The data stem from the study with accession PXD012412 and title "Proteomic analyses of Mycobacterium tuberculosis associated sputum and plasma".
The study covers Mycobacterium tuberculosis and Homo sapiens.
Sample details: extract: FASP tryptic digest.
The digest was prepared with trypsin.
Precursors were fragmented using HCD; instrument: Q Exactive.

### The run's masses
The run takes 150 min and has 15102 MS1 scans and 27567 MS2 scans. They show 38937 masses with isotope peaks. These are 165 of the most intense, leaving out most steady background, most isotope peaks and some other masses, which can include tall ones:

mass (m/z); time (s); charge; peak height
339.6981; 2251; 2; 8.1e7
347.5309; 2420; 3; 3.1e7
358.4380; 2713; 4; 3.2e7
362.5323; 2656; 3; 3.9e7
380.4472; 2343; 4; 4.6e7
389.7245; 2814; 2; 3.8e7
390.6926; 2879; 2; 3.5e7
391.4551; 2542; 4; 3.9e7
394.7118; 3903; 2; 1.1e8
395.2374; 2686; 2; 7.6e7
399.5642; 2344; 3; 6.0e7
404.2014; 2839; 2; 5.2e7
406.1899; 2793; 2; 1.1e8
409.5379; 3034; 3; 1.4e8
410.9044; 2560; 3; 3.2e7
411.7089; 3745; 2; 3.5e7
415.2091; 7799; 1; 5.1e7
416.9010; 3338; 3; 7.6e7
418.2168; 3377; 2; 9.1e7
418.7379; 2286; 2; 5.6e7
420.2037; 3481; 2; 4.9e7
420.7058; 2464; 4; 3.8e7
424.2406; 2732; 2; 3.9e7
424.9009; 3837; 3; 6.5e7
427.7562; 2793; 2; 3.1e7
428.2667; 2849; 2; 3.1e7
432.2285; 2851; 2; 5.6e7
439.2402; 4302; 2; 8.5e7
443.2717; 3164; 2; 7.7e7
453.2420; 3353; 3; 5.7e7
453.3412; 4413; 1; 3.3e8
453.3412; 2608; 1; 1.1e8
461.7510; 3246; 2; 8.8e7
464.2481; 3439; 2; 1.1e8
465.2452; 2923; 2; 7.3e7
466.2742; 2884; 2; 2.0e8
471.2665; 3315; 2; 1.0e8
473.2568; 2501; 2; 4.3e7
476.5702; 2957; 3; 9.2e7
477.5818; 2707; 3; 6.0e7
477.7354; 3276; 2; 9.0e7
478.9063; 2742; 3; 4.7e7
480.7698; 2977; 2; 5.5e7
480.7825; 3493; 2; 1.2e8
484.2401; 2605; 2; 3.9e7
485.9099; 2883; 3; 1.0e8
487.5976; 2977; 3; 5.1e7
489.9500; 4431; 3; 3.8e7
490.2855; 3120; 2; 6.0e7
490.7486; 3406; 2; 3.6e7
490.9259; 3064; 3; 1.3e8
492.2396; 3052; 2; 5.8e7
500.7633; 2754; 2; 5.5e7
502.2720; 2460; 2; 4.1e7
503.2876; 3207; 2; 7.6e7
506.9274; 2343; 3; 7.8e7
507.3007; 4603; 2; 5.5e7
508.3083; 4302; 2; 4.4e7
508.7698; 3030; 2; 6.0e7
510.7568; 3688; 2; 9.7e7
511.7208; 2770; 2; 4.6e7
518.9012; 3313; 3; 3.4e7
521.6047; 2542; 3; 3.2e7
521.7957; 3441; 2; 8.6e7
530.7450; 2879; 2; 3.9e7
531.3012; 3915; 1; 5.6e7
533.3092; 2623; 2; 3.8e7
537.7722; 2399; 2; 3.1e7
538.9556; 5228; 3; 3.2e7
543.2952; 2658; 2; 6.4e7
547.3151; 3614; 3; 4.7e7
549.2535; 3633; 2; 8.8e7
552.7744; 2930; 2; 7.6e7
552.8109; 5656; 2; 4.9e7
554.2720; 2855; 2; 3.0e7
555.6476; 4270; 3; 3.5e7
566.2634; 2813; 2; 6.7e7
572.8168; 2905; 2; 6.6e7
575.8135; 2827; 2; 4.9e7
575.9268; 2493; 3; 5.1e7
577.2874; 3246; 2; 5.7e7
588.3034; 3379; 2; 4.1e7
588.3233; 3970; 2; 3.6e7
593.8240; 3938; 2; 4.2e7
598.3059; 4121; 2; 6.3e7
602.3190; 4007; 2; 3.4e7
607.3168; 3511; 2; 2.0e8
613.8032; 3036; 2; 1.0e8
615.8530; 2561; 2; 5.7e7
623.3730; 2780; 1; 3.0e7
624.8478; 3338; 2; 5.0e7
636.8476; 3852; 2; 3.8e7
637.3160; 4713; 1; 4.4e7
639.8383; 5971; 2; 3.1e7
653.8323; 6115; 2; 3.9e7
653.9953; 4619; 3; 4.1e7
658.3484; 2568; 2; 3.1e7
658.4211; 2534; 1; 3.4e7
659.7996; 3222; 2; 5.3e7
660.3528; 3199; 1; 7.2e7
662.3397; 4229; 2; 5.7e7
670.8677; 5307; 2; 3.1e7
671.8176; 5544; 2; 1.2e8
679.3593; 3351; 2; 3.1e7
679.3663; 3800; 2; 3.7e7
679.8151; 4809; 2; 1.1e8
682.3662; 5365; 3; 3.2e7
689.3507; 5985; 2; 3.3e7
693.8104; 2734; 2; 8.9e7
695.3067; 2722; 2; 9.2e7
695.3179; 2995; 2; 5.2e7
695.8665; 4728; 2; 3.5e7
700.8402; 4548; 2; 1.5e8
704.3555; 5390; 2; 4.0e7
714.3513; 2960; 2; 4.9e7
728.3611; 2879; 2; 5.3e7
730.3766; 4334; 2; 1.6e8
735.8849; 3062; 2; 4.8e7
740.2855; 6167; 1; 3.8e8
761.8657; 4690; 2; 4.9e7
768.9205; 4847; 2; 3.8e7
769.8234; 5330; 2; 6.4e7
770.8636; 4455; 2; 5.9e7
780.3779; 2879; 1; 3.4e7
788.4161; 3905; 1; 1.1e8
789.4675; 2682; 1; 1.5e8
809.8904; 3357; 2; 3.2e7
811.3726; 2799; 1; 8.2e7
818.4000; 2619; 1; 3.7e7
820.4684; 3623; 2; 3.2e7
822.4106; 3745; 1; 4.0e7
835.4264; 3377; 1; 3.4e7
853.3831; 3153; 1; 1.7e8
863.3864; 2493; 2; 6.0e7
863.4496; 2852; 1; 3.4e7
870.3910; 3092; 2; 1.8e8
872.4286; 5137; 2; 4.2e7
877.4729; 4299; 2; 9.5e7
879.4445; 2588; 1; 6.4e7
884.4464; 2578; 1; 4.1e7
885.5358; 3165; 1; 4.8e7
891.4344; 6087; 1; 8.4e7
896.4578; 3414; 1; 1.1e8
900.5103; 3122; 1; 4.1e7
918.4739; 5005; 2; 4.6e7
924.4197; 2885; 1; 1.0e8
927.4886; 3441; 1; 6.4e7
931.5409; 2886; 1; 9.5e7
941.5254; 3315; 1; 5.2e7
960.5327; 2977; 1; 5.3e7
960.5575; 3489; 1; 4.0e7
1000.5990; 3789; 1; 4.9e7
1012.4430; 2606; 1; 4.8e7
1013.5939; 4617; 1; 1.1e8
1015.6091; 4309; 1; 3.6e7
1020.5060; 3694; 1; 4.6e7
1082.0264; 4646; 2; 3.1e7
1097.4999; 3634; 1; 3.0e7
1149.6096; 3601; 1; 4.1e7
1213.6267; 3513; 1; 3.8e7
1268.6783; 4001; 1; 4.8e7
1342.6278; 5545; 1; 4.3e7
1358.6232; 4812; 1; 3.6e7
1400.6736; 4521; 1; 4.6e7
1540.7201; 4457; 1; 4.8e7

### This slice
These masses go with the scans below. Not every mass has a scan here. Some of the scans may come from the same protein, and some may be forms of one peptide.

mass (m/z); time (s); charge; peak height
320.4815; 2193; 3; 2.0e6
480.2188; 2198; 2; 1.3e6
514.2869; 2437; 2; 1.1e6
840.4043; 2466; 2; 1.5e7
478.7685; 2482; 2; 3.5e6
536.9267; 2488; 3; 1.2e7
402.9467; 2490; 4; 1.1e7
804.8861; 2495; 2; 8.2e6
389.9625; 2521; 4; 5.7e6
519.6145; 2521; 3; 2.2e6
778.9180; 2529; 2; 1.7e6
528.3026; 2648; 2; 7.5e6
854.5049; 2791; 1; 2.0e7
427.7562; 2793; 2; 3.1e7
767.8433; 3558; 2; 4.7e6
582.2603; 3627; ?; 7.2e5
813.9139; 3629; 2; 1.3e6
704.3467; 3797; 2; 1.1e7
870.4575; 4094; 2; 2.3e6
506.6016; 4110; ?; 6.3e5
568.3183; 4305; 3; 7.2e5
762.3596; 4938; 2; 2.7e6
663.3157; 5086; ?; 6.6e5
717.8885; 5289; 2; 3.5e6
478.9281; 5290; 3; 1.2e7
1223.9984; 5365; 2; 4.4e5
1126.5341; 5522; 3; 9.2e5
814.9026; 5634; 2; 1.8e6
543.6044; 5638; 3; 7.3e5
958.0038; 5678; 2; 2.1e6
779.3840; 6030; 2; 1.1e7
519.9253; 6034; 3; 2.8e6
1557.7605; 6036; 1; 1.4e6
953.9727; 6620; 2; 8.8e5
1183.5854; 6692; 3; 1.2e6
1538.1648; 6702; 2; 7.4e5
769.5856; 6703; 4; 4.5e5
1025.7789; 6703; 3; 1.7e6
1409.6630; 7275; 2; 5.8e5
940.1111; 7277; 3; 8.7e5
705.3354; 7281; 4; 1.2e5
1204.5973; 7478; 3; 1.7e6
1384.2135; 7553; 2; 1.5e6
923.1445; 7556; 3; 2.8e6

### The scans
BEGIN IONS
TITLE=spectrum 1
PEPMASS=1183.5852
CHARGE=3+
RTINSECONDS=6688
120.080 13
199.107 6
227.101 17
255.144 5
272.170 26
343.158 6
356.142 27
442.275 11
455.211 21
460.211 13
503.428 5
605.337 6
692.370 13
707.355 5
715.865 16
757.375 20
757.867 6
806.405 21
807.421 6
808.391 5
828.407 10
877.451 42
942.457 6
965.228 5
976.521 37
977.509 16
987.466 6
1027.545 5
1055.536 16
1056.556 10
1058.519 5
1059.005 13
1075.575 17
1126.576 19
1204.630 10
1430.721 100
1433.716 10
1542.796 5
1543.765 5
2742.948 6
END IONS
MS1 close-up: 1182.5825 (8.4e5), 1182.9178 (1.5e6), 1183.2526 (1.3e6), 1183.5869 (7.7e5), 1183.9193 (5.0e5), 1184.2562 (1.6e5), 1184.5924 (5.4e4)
Leading candidate: EPLDDGGSVITNYVVERRDVASAQWSPLSATSK picked at isotope +1, weak, 40%; else EPLDDGGSVITNYVVERRDVASAQ[Deamidated]WSPLSATSK, very weak, 10%; else EPLDDGGSVITN[Deamidated]YVVERRDVASAQWSPLSATSK, very weak, 10%; else other, weak, 40%
Deamidation and a 13C precursor both add about 1 Da.
Fragment matches (first sequence): 199.107 -> a2, 227.101 -> b2, 455.211 -> b4, 976.521 -> y9, 1058.519 -> b19++

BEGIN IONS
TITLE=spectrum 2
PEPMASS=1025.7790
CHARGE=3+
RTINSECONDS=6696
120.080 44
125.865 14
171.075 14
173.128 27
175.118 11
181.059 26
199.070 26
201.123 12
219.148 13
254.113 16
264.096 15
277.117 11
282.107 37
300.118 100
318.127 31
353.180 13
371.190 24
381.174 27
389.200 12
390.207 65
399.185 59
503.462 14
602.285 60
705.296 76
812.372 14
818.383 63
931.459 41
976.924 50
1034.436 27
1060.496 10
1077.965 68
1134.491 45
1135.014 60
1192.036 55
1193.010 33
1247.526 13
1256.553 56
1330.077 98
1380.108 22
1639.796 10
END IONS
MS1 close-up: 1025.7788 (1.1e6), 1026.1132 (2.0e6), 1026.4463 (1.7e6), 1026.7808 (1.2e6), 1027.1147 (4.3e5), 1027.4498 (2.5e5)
Leading candidate: ESTVFEDLSDEAERDEYELLCPDNTR, very strong, 99%
Fragment matches: 120.080 -> imm. F, 173.128 -> int TV-CO, 175.118 -> y1, 199.070 -> b2-H2O, 201.123 -> int TV, 277.117 -> int FE, 300.118 -> b3-H2O, 318.127 -> b3, 390.207 -> y3, 399.185 -> b4-H2O, 602.285 -> y5, 705.296 -> y6, 812.372 -> y13++, 818.383 -> y7, 931.459 -> y8, 976.924 -> y16++, 1034.436 -> y17++, 1060.496 -> y9, 1077.965 -> y18++, 1134.491 -> y19++, 1192.036 -> y20++, 1247.526 -> y21-H2O++, 1256.553 -> y21++, 1330.077 -> y22++

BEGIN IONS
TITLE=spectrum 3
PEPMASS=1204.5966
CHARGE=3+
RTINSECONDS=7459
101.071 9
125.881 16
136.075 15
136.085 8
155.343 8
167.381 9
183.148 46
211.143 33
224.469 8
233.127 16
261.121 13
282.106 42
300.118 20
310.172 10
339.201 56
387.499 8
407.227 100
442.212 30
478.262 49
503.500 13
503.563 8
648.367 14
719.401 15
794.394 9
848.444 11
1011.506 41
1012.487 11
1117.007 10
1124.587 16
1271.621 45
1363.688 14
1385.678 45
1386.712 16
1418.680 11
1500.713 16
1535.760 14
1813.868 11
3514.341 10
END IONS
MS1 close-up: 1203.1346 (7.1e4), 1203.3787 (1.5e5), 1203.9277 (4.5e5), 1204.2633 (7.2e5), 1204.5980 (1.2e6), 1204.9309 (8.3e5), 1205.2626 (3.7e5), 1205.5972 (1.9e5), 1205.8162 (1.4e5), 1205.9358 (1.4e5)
Leading candidate: DSPIQCIQAIAEN[Deamidated]RADAVTLDGGFIYEAGLAPYK picked at isotope +1, strong, 85%; else other, very weak, 15%
Fragment matches: 101.071 -> imm. Q, 136.075 -> imm. Y, 183.148 -> int PI-CO, 211.143 -> int PI, 233.127 -> int PY-CO, 261.121 -> int PY, 282.106 -> b3-H2O, 300.118 -> b3, 310.172 -> y2, 339.201 -> int PIQ, 407.227 -> y3, 478.262 -> y4, 648.367 -> y6, 719.401 -> y7, 848.444 -> y8, 1011.506 -> y9, 1124.587 -> y10, 1271.621 -> y24++, 1363.688 -> y26++, 1385.678 -> y13, 1418.680 -> y27-H2O++, 1500.713 -> y14, 1535.760 -> y29++

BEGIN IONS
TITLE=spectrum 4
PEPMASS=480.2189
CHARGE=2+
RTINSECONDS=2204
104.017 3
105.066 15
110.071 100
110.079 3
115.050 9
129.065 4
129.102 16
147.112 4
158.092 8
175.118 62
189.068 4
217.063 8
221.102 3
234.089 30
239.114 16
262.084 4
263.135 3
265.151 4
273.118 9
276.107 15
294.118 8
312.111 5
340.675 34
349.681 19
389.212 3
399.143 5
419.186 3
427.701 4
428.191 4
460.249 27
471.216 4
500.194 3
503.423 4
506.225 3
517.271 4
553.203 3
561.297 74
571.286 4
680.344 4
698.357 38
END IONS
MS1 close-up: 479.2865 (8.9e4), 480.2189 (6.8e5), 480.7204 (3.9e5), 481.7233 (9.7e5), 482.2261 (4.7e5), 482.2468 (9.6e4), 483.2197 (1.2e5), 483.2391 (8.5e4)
Leading candidate: SC[Propionamide]HTAVDR, moderate, 75%; else other, very weak, 25%
Fragment matches: 110.071 -> imm. H, 158.092 -> y1-NH3, 175.118 -> y1, 221.102 -> int HT-H2O, 234.089 -> a2, 239.114 -> int HT, 262.084 -> b2, 273.118 -> y2-NH3, 312.111 -> int C[Propionamide]H, 340.675 -> y6-H2O++, 349.681 -> y6++, 389.212 -> y3, 399.143 -> b3, 427.701 -> y7-H2O++, 428.191 -> y7-NH3++, 460.249 -> y4, 471.216 -> prec-H2O++, 500.194 -> b4, 561.297 -> y5, 680.344 -> y6-H2O, 698.357 -> y6

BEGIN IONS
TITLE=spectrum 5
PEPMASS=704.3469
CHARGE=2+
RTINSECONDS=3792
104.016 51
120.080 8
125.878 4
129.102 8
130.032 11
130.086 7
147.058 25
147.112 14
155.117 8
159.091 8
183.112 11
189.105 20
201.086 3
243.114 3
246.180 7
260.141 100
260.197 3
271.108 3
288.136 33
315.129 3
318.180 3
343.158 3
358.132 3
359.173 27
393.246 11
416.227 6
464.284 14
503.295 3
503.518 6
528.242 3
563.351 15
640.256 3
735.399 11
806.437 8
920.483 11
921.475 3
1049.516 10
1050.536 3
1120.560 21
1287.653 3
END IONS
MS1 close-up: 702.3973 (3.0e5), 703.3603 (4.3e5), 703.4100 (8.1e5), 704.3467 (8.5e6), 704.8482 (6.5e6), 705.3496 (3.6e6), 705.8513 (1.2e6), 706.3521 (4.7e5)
Leading candidate: C[Propionamide]LAENAGDVAFVK, moderate, 70%; else other, very weak, 30%
Fragment matches: 120.080 -> imm. F, 129.102 -> y1-H2O, 130.086 -> y1-NH3, 147.058 -> a1, 147.112 -> y1, 201.086 -> int AE, 246.180 -> y2, 260.141 -> a2, 288.136 -> b2, 315.129 -> int AEN, 318.180 -> int VAF, 343.158 -> int AGDV, 358.132 -> int NAGD, 359.173 -> b3, 393.246 -> y3, 464.284 -> y4, 563.351 -> y5, 735.399 -> y7, 806.437 -> y8, 920.483 -> y9, 1049.516 -> y10, 1120.560 -> y11

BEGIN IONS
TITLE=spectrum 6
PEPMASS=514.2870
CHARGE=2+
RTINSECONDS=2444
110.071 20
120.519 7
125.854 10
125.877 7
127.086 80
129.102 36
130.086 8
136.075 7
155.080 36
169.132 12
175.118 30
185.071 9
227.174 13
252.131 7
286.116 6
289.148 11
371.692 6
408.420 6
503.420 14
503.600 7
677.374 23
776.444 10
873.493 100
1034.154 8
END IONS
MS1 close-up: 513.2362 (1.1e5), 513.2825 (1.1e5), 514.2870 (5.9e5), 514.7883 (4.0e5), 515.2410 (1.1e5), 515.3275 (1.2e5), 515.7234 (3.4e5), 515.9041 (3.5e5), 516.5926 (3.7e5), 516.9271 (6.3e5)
Leading candidate: GPPVSC[Propionamide]IKR, moderate, 70%; else other, very weak, 30%
Fragment matches: 127.086 -> a2, 155.080 -> b2, 175.118 -> y1, 252.131 -> b3, 677.374 -> y5, 776.444 -> y6, 873.493 -> y7

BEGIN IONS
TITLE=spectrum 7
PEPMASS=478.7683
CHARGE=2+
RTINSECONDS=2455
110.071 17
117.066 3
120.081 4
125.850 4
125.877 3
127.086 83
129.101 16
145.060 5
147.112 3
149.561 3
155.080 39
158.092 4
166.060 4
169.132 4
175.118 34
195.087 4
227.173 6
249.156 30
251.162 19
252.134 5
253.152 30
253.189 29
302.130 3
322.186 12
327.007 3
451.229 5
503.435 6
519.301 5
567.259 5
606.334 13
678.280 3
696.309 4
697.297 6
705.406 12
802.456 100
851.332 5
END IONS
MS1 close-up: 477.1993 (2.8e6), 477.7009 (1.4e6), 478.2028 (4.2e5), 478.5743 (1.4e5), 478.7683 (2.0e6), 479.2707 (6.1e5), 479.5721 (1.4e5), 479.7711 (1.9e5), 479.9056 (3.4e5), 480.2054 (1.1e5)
Leading candidate: GPPVSCIKR, very strong, 99%
Fragment matches: 127.086 -> a2, 155.080 -> b2, 158.092 -> y1-NH3, 175.118 -> y1, 252.134 -> b3, 519.301 -> y4, 606.334 -> y5, 705.406 -> y6, 802.456 -> y7

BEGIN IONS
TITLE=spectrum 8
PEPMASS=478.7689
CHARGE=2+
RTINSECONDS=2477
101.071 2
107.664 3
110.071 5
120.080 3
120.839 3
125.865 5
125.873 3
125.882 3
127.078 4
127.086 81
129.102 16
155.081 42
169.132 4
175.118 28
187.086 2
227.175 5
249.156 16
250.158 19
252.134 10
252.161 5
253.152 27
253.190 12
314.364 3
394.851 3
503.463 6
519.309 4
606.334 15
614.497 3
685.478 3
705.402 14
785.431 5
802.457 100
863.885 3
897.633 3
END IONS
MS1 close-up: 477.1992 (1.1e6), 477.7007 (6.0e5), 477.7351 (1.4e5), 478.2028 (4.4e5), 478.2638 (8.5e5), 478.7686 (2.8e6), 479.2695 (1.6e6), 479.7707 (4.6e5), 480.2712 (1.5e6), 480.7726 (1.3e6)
Same precursor as scan 7 and at about the same time. Shared peaks include that scan's b2, b3, y1, y4, y5, y6 and y7.
Leading candidate: GPPVSCIKR, very strong, 99%
Fragment matches: 127.086 -> a2, 155.081 -> b2, 175.118 -> y1, 252.134 -> b3, 519.309 -> y4, 606.334 -> y5, 705.402 -> y6, 785.431 -> y7-NH3, 802.457 -> y7

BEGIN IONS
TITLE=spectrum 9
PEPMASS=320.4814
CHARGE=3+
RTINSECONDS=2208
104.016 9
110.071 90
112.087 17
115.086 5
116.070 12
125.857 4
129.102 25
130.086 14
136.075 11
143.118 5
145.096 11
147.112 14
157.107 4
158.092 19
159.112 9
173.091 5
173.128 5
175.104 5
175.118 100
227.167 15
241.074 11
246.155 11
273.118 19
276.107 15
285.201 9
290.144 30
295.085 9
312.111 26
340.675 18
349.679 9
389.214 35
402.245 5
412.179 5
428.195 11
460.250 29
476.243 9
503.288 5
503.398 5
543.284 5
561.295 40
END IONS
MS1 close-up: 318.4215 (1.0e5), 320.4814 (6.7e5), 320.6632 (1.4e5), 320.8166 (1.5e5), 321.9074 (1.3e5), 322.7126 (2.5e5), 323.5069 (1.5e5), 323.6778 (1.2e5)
Leading candidate: SC[Propionamide]HTAVDR, moderate, 75%; else other, very weak, 25%
Fragment matches: 110.071 -> imm. H, 112.087 -> imm. R-NH3, 145.096 -> int TA-CO, 157.107 -> y1-H2O, 158.092 -> y1-NH3, 173.091 -> int TA, 175.118 -> y1, 273.118 -> y2-NH3, 290.144 -> y2, 312.111 -> int C[Propionamide]H, 340.675 -> y6-H2O++, 349.679 -> y6++, 389.214 -> y3, 428.195 -> y7-NH3++, 460.250 -> y4, 543.284 -> y5-H2O, 561.295 -> y5

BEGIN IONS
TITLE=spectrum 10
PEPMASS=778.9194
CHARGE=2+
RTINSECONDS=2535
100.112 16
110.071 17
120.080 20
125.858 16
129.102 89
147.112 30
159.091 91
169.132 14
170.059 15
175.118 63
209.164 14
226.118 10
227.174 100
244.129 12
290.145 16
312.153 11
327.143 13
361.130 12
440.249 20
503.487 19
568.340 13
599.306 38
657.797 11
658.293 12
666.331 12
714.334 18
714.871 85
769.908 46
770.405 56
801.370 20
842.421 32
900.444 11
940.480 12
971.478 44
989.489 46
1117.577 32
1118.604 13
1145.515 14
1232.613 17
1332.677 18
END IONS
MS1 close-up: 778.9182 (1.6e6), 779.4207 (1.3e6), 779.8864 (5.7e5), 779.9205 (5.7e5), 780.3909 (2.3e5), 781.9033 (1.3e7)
Leading candidate: KPVDKFKDCHLAR, very strong, 99%
Fragment matches: 110.071 -> imm. H, 120.080 -> imm. F, 175.118 -> y1, 244.129 -> int DK, 312.153 -> int PVD, 440.249 -> b4, 568.340 -> b5, 599.306 -> y5, 714.334 -> y6, 714.871 -> y12++, 769.908 -> prec-H2O++, 770.405 -> prec-NH3++, 842.421 -> y7, 971.478 -> y8-H2O, 989.489 -> y8, 1117.577 -> y9, 1232.613 -> y10

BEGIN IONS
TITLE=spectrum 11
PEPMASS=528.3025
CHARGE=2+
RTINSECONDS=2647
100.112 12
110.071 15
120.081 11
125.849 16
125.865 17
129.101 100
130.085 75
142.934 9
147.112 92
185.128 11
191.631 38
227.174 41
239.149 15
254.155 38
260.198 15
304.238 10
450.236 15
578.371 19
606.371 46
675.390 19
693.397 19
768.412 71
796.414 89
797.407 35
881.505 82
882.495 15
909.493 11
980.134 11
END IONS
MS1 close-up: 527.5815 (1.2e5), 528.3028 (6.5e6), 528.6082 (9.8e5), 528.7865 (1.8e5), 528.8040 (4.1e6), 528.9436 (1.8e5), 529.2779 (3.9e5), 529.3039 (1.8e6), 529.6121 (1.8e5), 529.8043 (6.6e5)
Leading candidate: VRGPPVSCIK, very strong, 99%
Fragment matches: 129.101 -> y1-H2O, 130.085 -> y1-NH3, 147.112 -> y1, 239.149 -> b2-NH3, 254.155 -> b5++, 260.198 -> y2, 450.236 -> y4, 578.371 -> a6, 606.371 -> b6, 675.390 -> b7-H2O, 693.397 -> b7, 768.412 -> a8, 796.414 -> b8, 881.505 -> a9, 909.493 -> b9

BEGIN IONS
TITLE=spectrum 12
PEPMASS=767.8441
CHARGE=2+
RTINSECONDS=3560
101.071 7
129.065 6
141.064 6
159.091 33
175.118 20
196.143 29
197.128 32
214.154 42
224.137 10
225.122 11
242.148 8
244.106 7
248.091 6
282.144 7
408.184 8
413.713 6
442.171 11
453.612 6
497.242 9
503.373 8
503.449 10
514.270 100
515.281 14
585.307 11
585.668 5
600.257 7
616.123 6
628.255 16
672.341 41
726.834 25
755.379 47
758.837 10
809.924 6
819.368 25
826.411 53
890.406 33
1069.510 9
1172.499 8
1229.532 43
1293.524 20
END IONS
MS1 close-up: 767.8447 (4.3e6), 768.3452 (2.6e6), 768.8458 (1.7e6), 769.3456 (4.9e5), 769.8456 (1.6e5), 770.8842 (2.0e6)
Leading candidate: QLGCGWAM[Oxidation]SAPGNAR, very strong, 99%
Fragment matches: 101.071 -> a1, 159.091 -> imm. W, 175.118 -> y1, 214.154 -> a2, 224.137 -> b2-H2O, 225.122 -> b2-NH3, 242.148 -> b2, 244.106 -> int GW, 282.144 -> b3-NH3, 442.171 -> b5-NH3, 497.242 -> y5-NH3, 514.270 -> y5, 585.307 -> y6, 628.255 -> b6-NH3, 672.341 -> y7, 755.379 -> y8-CH4SO, 758.837 -> prec-H2O++, 819.368 -> y8, 826.411 -> y9-CH4SO, 890.406 -> y9, 1069.510 -> y11-CH4SO, 1229.532 -> y13-CH4SO, 1293.524 -> y13

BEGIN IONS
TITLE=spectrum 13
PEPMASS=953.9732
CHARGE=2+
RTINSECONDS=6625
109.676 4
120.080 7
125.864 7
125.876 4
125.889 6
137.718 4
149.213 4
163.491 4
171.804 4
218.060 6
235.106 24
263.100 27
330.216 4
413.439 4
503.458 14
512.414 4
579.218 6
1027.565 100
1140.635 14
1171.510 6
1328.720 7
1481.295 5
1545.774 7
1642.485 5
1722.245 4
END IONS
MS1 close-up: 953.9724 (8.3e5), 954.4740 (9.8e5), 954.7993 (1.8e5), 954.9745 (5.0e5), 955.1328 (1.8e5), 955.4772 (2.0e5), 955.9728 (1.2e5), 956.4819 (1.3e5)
Leading candidate: DFVNCSTLPALNLASWR, strong, 90%
Fragment matches: 120.080 -> imm. F, 218.060 -> int NC, 235.106 -> a2, 263.100 -> b2, 579.218 -> b5, 1027.565 -> y9, 1140.635 -> y10, 1328.720 -> y12, 1545.774 -> y14

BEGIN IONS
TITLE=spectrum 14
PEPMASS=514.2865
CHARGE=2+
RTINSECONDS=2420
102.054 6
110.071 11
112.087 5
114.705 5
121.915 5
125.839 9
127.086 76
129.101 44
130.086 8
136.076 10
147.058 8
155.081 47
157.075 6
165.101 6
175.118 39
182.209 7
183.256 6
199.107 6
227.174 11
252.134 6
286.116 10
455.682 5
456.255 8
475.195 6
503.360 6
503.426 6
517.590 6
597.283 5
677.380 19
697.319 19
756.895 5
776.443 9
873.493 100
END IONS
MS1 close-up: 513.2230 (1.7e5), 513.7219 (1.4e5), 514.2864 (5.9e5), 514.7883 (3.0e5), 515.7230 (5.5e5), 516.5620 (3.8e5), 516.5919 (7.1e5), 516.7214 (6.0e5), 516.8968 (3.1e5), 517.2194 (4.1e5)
Compared with scan 8, the neutral mass is about 71.04 Da heavier. Recurring here: scan 8's b2, b3 and y1. Moved by the same mass: that scan's y5 to 677.380, y6 to 776.443, y7 to 873.493.
Leading candidate: GPPVSC[Propionamide]IKR, weak, 50%; else other, weak, 50%
Fragment matches: 112.087 -> imm. R-NH3, 127.086 -> a2, 155.081 -> b2, 175.118 -> y1, 252.134 -> b3, 677.380 -> y5, 776.443 -> y6, 873.493 -> y7

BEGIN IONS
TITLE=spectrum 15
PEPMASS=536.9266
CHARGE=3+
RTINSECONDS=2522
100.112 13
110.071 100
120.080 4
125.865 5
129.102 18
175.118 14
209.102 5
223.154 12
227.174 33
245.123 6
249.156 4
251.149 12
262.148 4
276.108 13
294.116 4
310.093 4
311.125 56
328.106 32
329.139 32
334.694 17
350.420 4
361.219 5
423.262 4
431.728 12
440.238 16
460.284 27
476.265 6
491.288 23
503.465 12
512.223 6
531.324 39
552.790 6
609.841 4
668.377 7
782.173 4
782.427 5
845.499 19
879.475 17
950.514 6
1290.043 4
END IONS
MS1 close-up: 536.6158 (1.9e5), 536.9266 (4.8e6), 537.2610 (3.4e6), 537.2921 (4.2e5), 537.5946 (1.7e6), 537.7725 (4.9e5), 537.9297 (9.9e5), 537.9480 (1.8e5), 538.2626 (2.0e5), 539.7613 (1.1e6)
Leading candidate: SCHLAM[Oxidation]APNHAVVSR, very strong, 99%
Fragment matches: 110.071 -> imm. H, 175.118 -> y1, 209.102 -> int HA, 223.154 -> int HL-CO, 245.123 -> y2-NH3, 251.149 -> int HL, 262.148 -> y2, 310.093 -> b3-H2O, 328.106 -> b3, 334.694 -> y6++, 361.219 -> y3, 431.728 -> y8-NH3++, 440.238 -> y8++, 460.284 -> y4, 512.223 -> b5, 531.324 -> y5, 668.377 -> y6, 782.427 -> y7, 879.475 -> y8, 950.514 -> y9

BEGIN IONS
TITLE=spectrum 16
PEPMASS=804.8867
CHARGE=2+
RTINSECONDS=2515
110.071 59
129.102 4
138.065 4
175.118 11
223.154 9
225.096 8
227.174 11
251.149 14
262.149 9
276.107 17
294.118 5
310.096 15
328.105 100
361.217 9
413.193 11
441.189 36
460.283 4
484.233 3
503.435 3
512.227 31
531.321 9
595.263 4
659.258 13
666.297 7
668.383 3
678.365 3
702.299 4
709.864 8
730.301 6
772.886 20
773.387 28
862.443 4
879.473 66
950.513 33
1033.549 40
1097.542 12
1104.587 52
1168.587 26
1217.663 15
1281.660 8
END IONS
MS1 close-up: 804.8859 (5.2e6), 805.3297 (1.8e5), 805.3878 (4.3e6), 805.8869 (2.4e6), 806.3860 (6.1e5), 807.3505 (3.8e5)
Same neutral mass as scan 15, in a different charge state and at about the same time. The peaks in common include scan 15's y1, y2, y3, y4, y5, y6, y8 and y9.
Leading candidate: SCHLAM[Oxidation]APNHAVVSR, very strong, 99%
Fragment matches: 110.071 -> imm. H, 175.118 -> y1, 223.154 -> int HL-CO, 251.149 -> int HL, 262.149 -> y2, 310.096 -> b3-H2O, 328.105 -> b3, 361.217 -> y3, 413.193 -> a4, 441.189 -> b4, 460.283 -> y4, 484.233 -> a5, 512.227 -> b5, 531.321 -> y5, 595.263 -> b6-CH4SO, 659.258 -> b6, 666.297 -> b7-CH4SO, 668.383 -> y6, 702.299 -> a7, 709.864 -> y13++, 730.301 -> b7, 772.886 -> prec-CH4SO++, 773.387 -> prec-CH4SO++ 13C, 862.443 -> y8-NH3, 879.473 -> y8, 950.513 -> y9, 1033.549 -> y10-CH4SO, 1097.542 -> y10, 1104.587 -> y11-CH4SO, 1168.587 -> y11, 1217.663 -> y12-CH4SO, 1281.660 -> y12

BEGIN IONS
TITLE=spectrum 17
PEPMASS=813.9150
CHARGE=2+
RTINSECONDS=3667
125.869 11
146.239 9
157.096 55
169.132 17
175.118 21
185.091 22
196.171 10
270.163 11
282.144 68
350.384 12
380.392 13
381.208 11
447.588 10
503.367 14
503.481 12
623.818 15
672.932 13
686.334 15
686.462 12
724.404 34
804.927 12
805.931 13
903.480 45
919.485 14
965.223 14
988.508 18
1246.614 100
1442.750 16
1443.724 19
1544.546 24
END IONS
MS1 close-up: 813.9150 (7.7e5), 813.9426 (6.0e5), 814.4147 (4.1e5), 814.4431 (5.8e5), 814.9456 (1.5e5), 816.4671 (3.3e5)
Leading candidate: SPPVPTEGSESSLALR, moderate, 80%; else other, very weak, 20%
Fragment matches: 157.096 -> a2, 175.118 -> y1, 185.091 -> b2, 282.144 -> b3, 381.208 -> b4, 623.818 -> y12++, 804.927 -> prec-H2O++, 919.485 -> y9, 1246.614 -> y12, 1442.750 -> y14

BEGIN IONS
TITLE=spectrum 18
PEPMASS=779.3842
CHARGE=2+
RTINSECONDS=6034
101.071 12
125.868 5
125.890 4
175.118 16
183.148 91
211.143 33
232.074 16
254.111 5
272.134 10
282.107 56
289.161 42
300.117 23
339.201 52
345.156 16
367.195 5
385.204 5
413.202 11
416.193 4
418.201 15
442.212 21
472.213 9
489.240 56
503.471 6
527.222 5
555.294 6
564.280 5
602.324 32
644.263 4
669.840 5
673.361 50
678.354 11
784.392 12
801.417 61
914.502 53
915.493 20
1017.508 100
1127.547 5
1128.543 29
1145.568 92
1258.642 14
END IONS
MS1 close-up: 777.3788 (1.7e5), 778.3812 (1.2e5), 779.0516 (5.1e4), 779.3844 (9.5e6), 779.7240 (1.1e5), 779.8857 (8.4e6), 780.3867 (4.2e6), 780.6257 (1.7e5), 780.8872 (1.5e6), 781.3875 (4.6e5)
Leading candidate: DSPIQCIQAIAENR, very strong, 99%
Fragment matches: 101.071 -> imm. Q, 175.118 -> y1, 183.148 -> int PI-CO, 211.143 -> int PI, 232.074 -> int QC, 272.134 -> y2-NH3, 282.107 -> b3-H2O, 289.161 -> y2, 300.117 -> b3, 339.201 -> int PIQ, 345.156 -> int IQC, 385.204 -> a4, 413.202 -> b4, 416.193 -> int CIQA, 418.201 -> y3, 442.212 -> int PIQC, 472.213 -> y4-NH3, 489.240 -> y4, 555.294 -> int PIQCI, 564.280 -> y10-H2O++, 602.324 -> y5, 644.263 -> b6, 669.840 -> y12-NH3++, 673.361 -> y6, 678.354 -> y12++, 784.392 -> y7-NH3, 801.417 -> y7, 914.502 -> y8, 1017.508 -> y9, 1127.547 -> y10-H2O, 1128.543 -> y10-NH3, 1145.568 -> y10, 1258.642 -> y11

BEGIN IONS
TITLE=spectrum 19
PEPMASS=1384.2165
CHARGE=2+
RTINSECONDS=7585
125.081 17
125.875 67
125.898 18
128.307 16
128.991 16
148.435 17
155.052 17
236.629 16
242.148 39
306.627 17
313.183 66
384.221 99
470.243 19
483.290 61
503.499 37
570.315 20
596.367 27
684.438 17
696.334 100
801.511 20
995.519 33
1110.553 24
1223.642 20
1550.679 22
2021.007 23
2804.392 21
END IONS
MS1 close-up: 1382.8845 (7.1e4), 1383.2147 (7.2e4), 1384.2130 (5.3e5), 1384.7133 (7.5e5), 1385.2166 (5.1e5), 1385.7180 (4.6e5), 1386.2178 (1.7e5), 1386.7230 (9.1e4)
Leading candidate: AAVAAVLSPEEFM[Oxidation]VLLDSVLPESAHR, strong, 90%
Fragment matches: 242.148 -> b3, 313.183 -> b4, 384.221 -> b5, 470.243 -> y4, 483.290 -> b6, 596.367 -> b7, 696.334 -> y6, 995.519 -> y9, 1110.553 -> y10, 1223.642 -> y11, 2021.007 -> y18-CH4SO

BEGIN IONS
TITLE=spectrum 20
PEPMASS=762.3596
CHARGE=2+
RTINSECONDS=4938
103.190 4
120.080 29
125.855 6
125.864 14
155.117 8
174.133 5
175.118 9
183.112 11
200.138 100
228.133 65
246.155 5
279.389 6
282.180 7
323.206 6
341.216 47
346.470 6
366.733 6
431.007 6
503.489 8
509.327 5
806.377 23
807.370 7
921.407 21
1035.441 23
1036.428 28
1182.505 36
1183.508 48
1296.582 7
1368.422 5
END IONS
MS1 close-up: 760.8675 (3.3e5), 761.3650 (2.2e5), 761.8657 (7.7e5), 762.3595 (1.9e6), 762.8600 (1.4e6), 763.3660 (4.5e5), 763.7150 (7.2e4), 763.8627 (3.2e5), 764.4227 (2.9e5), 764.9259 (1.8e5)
Leading candidate: NLLFN[Deamidated]DNTECLAR, very strong, 98%
Fragment matches: 120.080 -> imm. F, 175.118 -> y1, 200.138 -> a2, 228.133 -> b2, 246.155 -> y2, 323.206 -> b3-H2O, 341.216 -> b3, 806.377 -> y7, 921.407 -> y8, 1036.428 -> y9, 1183.508 -> y10, 1296.582 -> y11

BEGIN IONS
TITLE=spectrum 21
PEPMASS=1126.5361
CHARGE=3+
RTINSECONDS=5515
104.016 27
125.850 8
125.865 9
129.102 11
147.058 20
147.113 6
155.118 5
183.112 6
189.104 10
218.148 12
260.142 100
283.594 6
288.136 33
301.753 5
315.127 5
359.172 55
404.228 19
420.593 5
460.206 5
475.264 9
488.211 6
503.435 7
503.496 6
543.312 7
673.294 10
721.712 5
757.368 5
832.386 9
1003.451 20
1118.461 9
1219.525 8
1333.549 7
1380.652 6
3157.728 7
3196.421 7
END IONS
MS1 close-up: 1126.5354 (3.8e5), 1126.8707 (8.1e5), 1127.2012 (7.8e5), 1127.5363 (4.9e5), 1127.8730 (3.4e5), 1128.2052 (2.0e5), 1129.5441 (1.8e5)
Leading candidate: C[Propionamide]LAENAGDVAFVKDVTVLQNTDGNNNEAWAK, weak, 40%; else other, weak, 60%
Fragment matches: 129.102 -> y1-H2O, 147.058 -> a1, 147.113 -> y1, 218.148 -> y2, 260.142 -> a2, 288.136 -> b2, 315.127 -> int AEN, 359.172 -> b3, 404.228 -> y3, 475.264 -> y4, 488.211 -> b4, 673.294 -> b6, 832.386 -> y7, 1003.451 -> y9, 1219.525 -> y11

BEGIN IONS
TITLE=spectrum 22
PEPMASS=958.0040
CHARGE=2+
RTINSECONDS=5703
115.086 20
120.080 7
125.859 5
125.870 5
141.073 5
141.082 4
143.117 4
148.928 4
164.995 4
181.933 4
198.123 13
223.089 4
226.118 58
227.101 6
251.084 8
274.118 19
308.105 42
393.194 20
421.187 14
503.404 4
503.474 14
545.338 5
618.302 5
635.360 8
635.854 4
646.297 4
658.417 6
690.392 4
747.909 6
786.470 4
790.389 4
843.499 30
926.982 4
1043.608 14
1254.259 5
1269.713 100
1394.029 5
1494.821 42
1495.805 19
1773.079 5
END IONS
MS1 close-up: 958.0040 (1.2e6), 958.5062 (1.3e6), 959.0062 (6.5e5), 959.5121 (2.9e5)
Leading candidate: FCGLPQPETVGQLGTVLR, very strong, 99%
Fragment matches: 120.080 -> imm. F, 198.123 -> int PQ-CO, 223.089 -> a2, 226.118 -> int PQ, 227.101 -> int PE, 251.084 -> b2, 274.118 -> int CGL, 308.105 -> b3, 393.194 -> a4, 421.187 -> b4, 545.338 -> y5, 618.302 -> a6, 635.360 -> y12++, 646.297 -> b6, 658.417 -> y6, 690.392 -> y13-H2O++, 747.909 -> y14++, 786.470 -> y7, 843.499 -> y8, 1043.608 -> y10, 1269.713 -> y12, 1494.821 -> y14

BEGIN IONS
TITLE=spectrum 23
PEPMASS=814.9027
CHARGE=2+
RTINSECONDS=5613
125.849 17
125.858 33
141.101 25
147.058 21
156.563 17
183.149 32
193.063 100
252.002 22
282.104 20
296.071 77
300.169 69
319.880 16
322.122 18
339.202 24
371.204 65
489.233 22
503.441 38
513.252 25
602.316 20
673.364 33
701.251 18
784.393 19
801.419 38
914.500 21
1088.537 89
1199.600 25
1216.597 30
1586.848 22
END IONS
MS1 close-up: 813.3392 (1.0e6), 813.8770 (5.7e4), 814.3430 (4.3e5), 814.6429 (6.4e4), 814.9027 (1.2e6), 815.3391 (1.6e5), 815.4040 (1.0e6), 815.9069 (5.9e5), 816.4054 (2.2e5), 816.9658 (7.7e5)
Against scan 18, this peptide measures about 71.04 Da heavier. Shifted by that mass: scan 18's y3 to 489.233 (y4 here), y5 to 673.364 (y6 here), y9 to 1088.537 (y10 here), y10 to 1216.597 (y11 here).
Leading candidate: DSPIQCIQAIAENRA, moderate, 80%; else DSPIQCIAQIAENRA, very weak, 10%; else other, very weak, 10%
The order of two neighbouring residues is in doubt.
Fragment matches (first sequence): 282.104 -> b3-H2O, 339.202 -> int PIQ, 489.233 -> y4, 673.364 -> y6, 1088.537 -> y10, 1199.600 -> y11-NH3, 1216.597 -> y11

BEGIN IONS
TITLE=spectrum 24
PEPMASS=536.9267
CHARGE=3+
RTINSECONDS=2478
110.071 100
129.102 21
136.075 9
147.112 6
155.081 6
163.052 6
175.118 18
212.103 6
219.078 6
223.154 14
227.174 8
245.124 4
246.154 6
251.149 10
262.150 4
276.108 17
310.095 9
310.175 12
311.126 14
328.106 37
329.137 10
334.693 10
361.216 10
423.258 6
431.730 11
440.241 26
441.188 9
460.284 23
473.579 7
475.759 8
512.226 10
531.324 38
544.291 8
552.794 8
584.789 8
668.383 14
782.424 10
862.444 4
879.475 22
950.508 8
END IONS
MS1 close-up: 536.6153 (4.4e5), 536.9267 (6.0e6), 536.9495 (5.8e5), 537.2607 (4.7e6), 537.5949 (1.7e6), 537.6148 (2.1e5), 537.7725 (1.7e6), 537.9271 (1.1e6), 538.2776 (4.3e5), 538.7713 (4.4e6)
Same precursor as scan 15. The peaks in common include that scan's y4, y5, y6, y6++, y7, y8, y8++ and y9.
Leading candidate: SCHLAM[Oxidation]APNHAVVSR, very strong, 99%
Fragment matches: 110.071 -> imm. H, 163.052 -> a2, 175.118 -> y1, 212.103 -> int PN, 219.078 -> int AM[Oxidation], 223.154 -> int HL-CO, 245.124 -> y2-NH3, 251.149 -> int HL, 262.150 -> y2, 310.095 -> b3-H2O, 328.106 -> b3, 334.693 -> y6++, 361.216 -> y3, 431.730 -> y8-NH3++, 440.241 -> y8++, 441.188 -> b4, 460.284 -> y4, 473.579 -> y13+++, 475.759 -> y9++, 512.226 -> b5, 531.324 -> y5, 552.794 -> y11-CH4SO++, 584.789 -> y11++, 668.383 -> y6, 782.424 -> y7, 862.444 -> y8-NH3, 879.475 -> y8, 950.508 -> y9

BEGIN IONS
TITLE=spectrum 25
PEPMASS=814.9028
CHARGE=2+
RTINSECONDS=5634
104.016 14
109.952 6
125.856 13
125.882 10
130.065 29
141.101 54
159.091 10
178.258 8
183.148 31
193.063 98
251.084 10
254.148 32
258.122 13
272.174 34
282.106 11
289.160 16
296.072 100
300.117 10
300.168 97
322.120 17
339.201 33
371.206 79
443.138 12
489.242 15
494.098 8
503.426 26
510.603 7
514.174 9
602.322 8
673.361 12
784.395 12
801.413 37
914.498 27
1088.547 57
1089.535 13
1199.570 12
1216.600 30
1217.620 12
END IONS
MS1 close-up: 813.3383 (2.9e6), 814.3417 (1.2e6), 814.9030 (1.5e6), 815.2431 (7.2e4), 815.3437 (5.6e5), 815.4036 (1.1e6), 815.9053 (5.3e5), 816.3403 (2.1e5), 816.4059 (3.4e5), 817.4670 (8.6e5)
Relative to scan 18, this peptide measures about 71.04 Da heavier. Shared peaks include that scan's b3. Moved by the same mass: that scan's y3 to 489.242 (y4 here), y5 to 673.361 (y6 here), y9 to 1088.547 (y10 here), y10 to 1216.600 (y11 here).
Leading candidate: DSPIQCIQAIAENRA, strong, 85%; else other, very weak, 15%
Fragment matches: 282.106 -> b3-H2O, 300.117 -> b3, 489.242 -> y4, 673.361 -> y6, 1088.547 -> y10, 1199.570 -> y11-NH3, 1216.600 -> y11

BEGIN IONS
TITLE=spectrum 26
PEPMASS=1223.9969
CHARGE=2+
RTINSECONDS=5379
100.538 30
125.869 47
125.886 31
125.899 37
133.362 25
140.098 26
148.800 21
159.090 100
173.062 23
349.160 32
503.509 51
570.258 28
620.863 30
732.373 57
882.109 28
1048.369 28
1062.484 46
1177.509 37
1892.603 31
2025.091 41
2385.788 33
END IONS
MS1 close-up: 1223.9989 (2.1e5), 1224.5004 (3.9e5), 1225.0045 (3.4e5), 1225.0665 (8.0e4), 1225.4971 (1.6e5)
Leading candidate: GSWGTVCDDYWDTNDANVVC[Propionamide]R, weak, 40%; else other, weak, 60%
Fragment matches: 159.090 -> imm. W, 349.160 -> y2, 570.258 -> b6-H2O, 732.373 -> y6, 1062.484 -> y9, 1177.509 -> y10

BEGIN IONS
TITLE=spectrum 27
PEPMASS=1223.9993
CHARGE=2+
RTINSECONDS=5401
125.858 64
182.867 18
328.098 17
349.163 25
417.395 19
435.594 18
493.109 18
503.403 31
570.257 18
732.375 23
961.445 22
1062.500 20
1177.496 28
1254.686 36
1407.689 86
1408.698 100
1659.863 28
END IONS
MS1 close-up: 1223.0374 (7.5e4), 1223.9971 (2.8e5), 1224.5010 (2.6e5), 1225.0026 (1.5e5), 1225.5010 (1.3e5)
Leading candidate: GSWGTVCDDYWDTNDANVVC[Propionamide]R, weak, 40%; else other, weak, 60%
Fragment matches: 349.163 -> y2, 570.257 -> b6-H2O, 732.375 -> y6, 961.445 -> y8, 1062.500 -> y9

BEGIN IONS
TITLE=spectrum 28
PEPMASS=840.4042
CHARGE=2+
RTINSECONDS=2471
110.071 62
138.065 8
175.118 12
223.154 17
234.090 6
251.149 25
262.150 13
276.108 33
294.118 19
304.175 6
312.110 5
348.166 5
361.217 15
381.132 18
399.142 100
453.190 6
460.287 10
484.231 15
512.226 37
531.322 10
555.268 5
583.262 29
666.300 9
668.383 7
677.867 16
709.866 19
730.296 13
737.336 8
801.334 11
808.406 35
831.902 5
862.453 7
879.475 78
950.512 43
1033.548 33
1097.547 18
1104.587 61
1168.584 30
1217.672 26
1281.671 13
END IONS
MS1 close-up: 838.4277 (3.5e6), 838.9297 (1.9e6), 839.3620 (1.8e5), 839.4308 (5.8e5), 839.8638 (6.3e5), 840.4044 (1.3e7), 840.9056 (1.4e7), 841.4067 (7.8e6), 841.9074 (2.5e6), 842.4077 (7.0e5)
Compared with scan 16, this peptide measures about 71.03 Da heavier. Shared peaks include scan 16's y5, y6, y8, y9, y10, y11, y12 and y13++. Shifted by that mass: scan 16's b3 to 399.142, b4 to 512.226, b5 to 583.262, b6 to 730.296, b7 to 801.334.
Leading candidate: SC[Propionamide]HLAM[Oxidation]APNHAVVSR, moderate, 75%; else other, very weak, 25%
Fragment matches: 110.071 -> imm. H, 175.118 -> y1, 223.154 -> int HL-CO, 234.090 -> a2, 251.149 -> int HL, 262.150 -> y2, 312.110 -> int C[Propionamide]H, 361.217 -> y3, 381.132 -> b3-H2O, 399.142 -> b3, 460.287 -> y4, 484.231 -> a4, 512.226 -> b4, 531.322 -> y5, 555.268 -> a5, 583.262 -> b5, 666.300 -> b6-CH4SO, 668.383 -> y6, 677.867 -> y13-CH4SO++, 709.866 -> y13++, 730.296 -> b6, 737.336 -> b7-CH4SO, 801.334 -> b7, 808.406 -> prec-CH4SO++, 862.453 -> y8-NH3, 879.475 -> y8, 950.512 -> y9, 1033.548 -> y10-CH4SO, 1097.547 -> y10, 1104.587 -> y11-CH4SO, 1168.584 -> y11, 1217.672 -> y12-CH4SO, 1281.671 -> y12

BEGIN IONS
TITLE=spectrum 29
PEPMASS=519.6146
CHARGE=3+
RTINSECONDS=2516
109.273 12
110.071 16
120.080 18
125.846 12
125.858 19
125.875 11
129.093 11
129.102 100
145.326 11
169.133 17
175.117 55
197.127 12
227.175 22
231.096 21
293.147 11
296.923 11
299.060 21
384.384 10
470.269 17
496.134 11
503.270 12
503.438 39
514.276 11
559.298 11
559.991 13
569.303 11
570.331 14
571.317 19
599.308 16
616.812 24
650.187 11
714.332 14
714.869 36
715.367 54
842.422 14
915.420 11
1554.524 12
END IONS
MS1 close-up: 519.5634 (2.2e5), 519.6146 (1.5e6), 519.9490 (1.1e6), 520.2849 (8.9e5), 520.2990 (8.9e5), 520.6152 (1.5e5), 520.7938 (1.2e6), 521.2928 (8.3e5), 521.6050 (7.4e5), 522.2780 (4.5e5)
Same neutral mass as scan 10, at another charge and at about the same time. Recurring here: scan 10's y1, y5, y6, y7 and y12++.
Leading candidate: KPVDKFKDCHLAR, very strong, 99%
Fragment matches: 110.071 -> imm. H, 120.080 -> imm. F, 175.117 -> y1, 559.298 -> y9++, 599.308 -> y5, 616.812 -> y10++, 714.332 -> y6, 714.869 -> y12++, 715.367 -> y12++ 13C, 842.422 -> y7

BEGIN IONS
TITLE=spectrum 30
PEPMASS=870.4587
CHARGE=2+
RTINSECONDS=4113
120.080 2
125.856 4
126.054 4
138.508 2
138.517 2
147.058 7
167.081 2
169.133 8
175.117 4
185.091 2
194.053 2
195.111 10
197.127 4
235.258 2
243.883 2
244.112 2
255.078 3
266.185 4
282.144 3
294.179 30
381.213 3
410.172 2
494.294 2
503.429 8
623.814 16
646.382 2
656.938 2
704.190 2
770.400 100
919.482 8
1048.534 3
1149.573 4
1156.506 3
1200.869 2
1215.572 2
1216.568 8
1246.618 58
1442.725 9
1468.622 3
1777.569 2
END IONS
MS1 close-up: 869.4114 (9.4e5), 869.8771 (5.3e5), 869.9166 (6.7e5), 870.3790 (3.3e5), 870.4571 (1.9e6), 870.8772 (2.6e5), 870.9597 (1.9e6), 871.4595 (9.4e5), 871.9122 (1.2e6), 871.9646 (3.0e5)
Leading candidate: ISPPVPTEGSESSLALR, very strong, 99%
Fragment matches: 167.081 -> int SP-H2O, 169.133 -> int PV-CO, 175.117 -> y1, 185.091 -> int SP, 195.111 -> int PP, 197.127 -> int PV, 282.144 -> int SPP, 294.179 -> int PPV, 381.213 -> int SPPV, 494.294 -> b5, 623.814 -> y12++, 646.382 -> y6, 770.400 -> y15++, 919.482 -> y9, 1048.534 -> y10, 1149.573 -> y11, 1246.618 -> y12, 1442.725 -> y14

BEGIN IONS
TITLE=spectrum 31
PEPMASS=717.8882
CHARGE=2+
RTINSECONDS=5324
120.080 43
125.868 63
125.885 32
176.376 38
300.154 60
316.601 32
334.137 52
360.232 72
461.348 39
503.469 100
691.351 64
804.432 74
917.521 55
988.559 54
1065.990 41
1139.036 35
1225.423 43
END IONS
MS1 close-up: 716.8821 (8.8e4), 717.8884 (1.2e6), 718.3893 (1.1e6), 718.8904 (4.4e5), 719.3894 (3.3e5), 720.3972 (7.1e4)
Leading candidate: LADFALLCLDGKR, very strong, 99%
Fragment matches: 120.080 -> imm. F, 300.154 -> b3, 334.137 -> int ADF, 360.232 -> y3, 691.351 -> y6, 804.432 -> y7, 917.521 -> y8, 988.559 -> y9

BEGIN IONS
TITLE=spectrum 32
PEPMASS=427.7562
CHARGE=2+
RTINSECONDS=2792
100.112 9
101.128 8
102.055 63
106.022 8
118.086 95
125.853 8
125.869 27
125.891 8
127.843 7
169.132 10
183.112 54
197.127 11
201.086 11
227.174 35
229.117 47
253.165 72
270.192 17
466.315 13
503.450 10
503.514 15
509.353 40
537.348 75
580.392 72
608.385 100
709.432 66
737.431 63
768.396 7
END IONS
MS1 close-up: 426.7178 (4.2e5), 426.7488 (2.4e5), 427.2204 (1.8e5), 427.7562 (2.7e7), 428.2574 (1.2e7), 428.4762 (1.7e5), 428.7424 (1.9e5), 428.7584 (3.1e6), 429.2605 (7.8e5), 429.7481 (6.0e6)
Leading candidate: LRPVAAEV, very strong, 99%
Fragment matches: 102.055 -> imm. E, 118.086 -> y1, 169.132 -> int PV-CO, 197.127 -> int PV, 201.086 -> int AE, 229.117 -> y2-H2O, 253.165 -> b2-NH3, 270.192 -> b2, 466.315 -> b4, 509.353 -> a5, 537.348 -> b5, 580.392 -> a6, 608.385 -> b6, 709.432 -> a7, 737.431 -> b7

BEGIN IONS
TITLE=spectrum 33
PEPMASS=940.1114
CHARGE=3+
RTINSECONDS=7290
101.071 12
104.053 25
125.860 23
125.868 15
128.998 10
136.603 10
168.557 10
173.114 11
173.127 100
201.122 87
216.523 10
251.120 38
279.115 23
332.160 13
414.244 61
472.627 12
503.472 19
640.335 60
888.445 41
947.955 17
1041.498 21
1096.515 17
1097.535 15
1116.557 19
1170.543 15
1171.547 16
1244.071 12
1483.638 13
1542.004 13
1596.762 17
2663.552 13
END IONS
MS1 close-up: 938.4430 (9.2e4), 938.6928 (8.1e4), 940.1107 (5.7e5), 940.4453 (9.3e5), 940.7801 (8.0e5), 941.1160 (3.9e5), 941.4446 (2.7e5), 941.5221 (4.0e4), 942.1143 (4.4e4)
Leading candidate: SLMFMQWGQLLDHDLDFTPEPAAR, strong, 90%
Fragment matches: 101.071 -> imm. Q, 104.053 -> imm. M, 173.127 -> a2, 201.122 -> b2, 251.120 -> int MF-CO, 279.115 -> int MF, 332.160 -> b3, 414.244 -> y4, 640.335 -> y6, 888.445 -> y8, 947.955 -> y17++, 1096.515 -> y19-NH3++, 1116.557 -> y10, 1170.543 -> y20++, 1244.071 -> y21++, 1596.762 -> y14

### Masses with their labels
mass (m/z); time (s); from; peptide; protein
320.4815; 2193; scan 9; SC[Propionamide]HTAVDR (uncertain); LTF, if the peptide is right
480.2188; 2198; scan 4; SC[Propionamide]HTAVDR (uncertain); LTF, if the peptide is right
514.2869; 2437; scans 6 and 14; GPPVSC[Propionamide]IKR (uncertain); LTF, if the peptide is right
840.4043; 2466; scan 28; SC[Propionamide]HLAM[Oxidation]APNHAVVSR (uncertain); LTF, if the peptide is right
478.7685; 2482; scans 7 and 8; GPPVSCIKR; LTF
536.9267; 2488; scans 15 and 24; SCHLAM[Oxidation]APNHAVVSR; LTF
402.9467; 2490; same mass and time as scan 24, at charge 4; SCHLAM[Oxidation]APNHAVVSR; LTF
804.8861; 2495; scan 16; SCHLAM[Oxidation]APNHAVVSR; LTF
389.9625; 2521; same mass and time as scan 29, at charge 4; KPVDKFKDCHLAR; LTF
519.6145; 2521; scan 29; KPVDKFKDCHLAR; LTF
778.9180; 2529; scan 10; KPVDKFKDCHLAR; LTF
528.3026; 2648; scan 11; VRGPPVSCIK; LTF
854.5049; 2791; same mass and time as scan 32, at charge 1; LRPVAAEV; LTF
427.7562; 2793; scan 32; LRPVAAEV; LTF
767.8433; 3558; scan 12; QLGCGWAM[Oxidation]SAPGNAR; DMBT1
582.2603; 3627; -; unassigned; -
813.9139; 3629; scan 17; SPPVPTEGSESSLALR (uncertain); DMBT1, if the peptide is right
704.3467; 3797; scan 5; C[Propionamide]LAENAGDVAFVK (uncertain); LTF, if the peptide is right
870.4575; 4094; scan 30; ISPPVPTEGSESSLALR; DMBT1
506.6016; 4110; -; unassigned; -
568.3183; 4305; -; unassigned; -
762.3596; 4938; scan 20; NLLFN[Deamidated]DNTECLAR; LTF
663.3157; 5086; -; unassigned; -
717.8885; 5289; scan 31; LADFALLCLDGKR; LTF
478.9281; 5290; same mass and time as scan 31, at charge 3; LADFALLCLDGKR; LTF
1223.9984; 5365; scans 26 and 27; GSWGTVCDDYWDTNDANVVC[Propionamide]R (only a guess); DMBT1, if the peptide is right
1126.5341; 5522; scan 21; C[Propionamide]LAENAGDVAFVKDVTVLQNTDGNNNEAWAK (only a guess); LTF, if the peptide is right
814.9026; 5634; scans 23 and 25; DSPIQCIQAIAENRA; LTF
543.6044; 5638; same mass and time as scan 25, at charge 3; DSPIQCIQAIAENRA; LTF
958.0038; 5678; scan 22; FCGLPQPETVGQLGTVLR; MPO
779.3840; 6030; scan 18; DSPIQCIQAIAENR; LTF
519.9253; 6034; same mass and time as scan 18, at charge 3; DSPIQCIQAIAENR; LTF
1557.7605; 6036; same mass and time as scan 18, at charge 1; DSPIQCIQAIAENR; LTF
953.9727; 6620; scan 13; DFVNCSTLPALNLASWR; MPO
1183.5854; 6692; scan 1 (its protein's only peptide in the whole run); EPLDDGGSVITNYVVERRDVASAQWSPLSATSK picked at isotope +1 (only a guess); TTN, if the peptide is right (rests on one peptide)
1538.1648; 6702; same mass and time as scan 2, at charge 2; ESTVFEDLSDEAERDEYELLCPDNTR; LTF
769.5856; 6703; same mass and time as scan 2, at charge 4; ESTVFEDLSDEAERDEYELLCPDNTR; LTF
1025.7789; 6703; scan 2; ESTVFEDLSDEAERDEYELLCPDNTR; LTF
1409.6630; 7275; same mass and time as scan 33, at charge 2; SLMFMQWGQLLDHDLDFTPEPAAR; MPO
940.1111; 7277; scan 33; SLMFMQWGQLLDHDLDFTPEPAAR; MPO
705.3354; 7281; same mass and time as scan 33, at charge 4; SLMFMQWGQLLDHDLDFTPEPAAR; MPO
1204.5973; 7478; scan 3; DSPIQCIQAIAEN[Deamidated]RADAVTLDGGFIYEAGLAPYK picked at isotope +1; LTF
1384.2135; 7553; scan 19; AAVAAVLSPEEFM[Oxidation]VLLDSVLPESAHR; BPIFB1
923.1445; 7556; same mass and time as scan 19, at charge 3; AAVAAVLSPEEFM[Oxidation]VLLDSVLPESAHR; BPIFB1

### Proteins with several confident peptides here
- Scans 2, 3, 7, 8, 10, 11, 15, 16, 18, 20, 24, 25, 29, 31 and 32: 11 peptides of Lactotransferrin (LTF, P02788). These scans cover residues 48-100, 230-268, 587-599, 607-621 and 659-671 of its 710 residues. Scans 4, 5, 6, 9, 14, 21, 23 and 28 may belong here too.
- Scans 12 and 30: 2 peptides of Scavenger receptor cysteine-rich domain-containing protein DMBT1 (DMBT1, Q9UGM3). These scans cover residues 219-235 and 1033-1047 of its 2413 residues. Scans 17, 26 and 27 may belong here too.
- Scans 13, 22 and 33: 3 peptides of Myeloperoxidase (MPO, P05164). These scans cover residues 249-272, 605-622 and 726-742 of its 745 residues.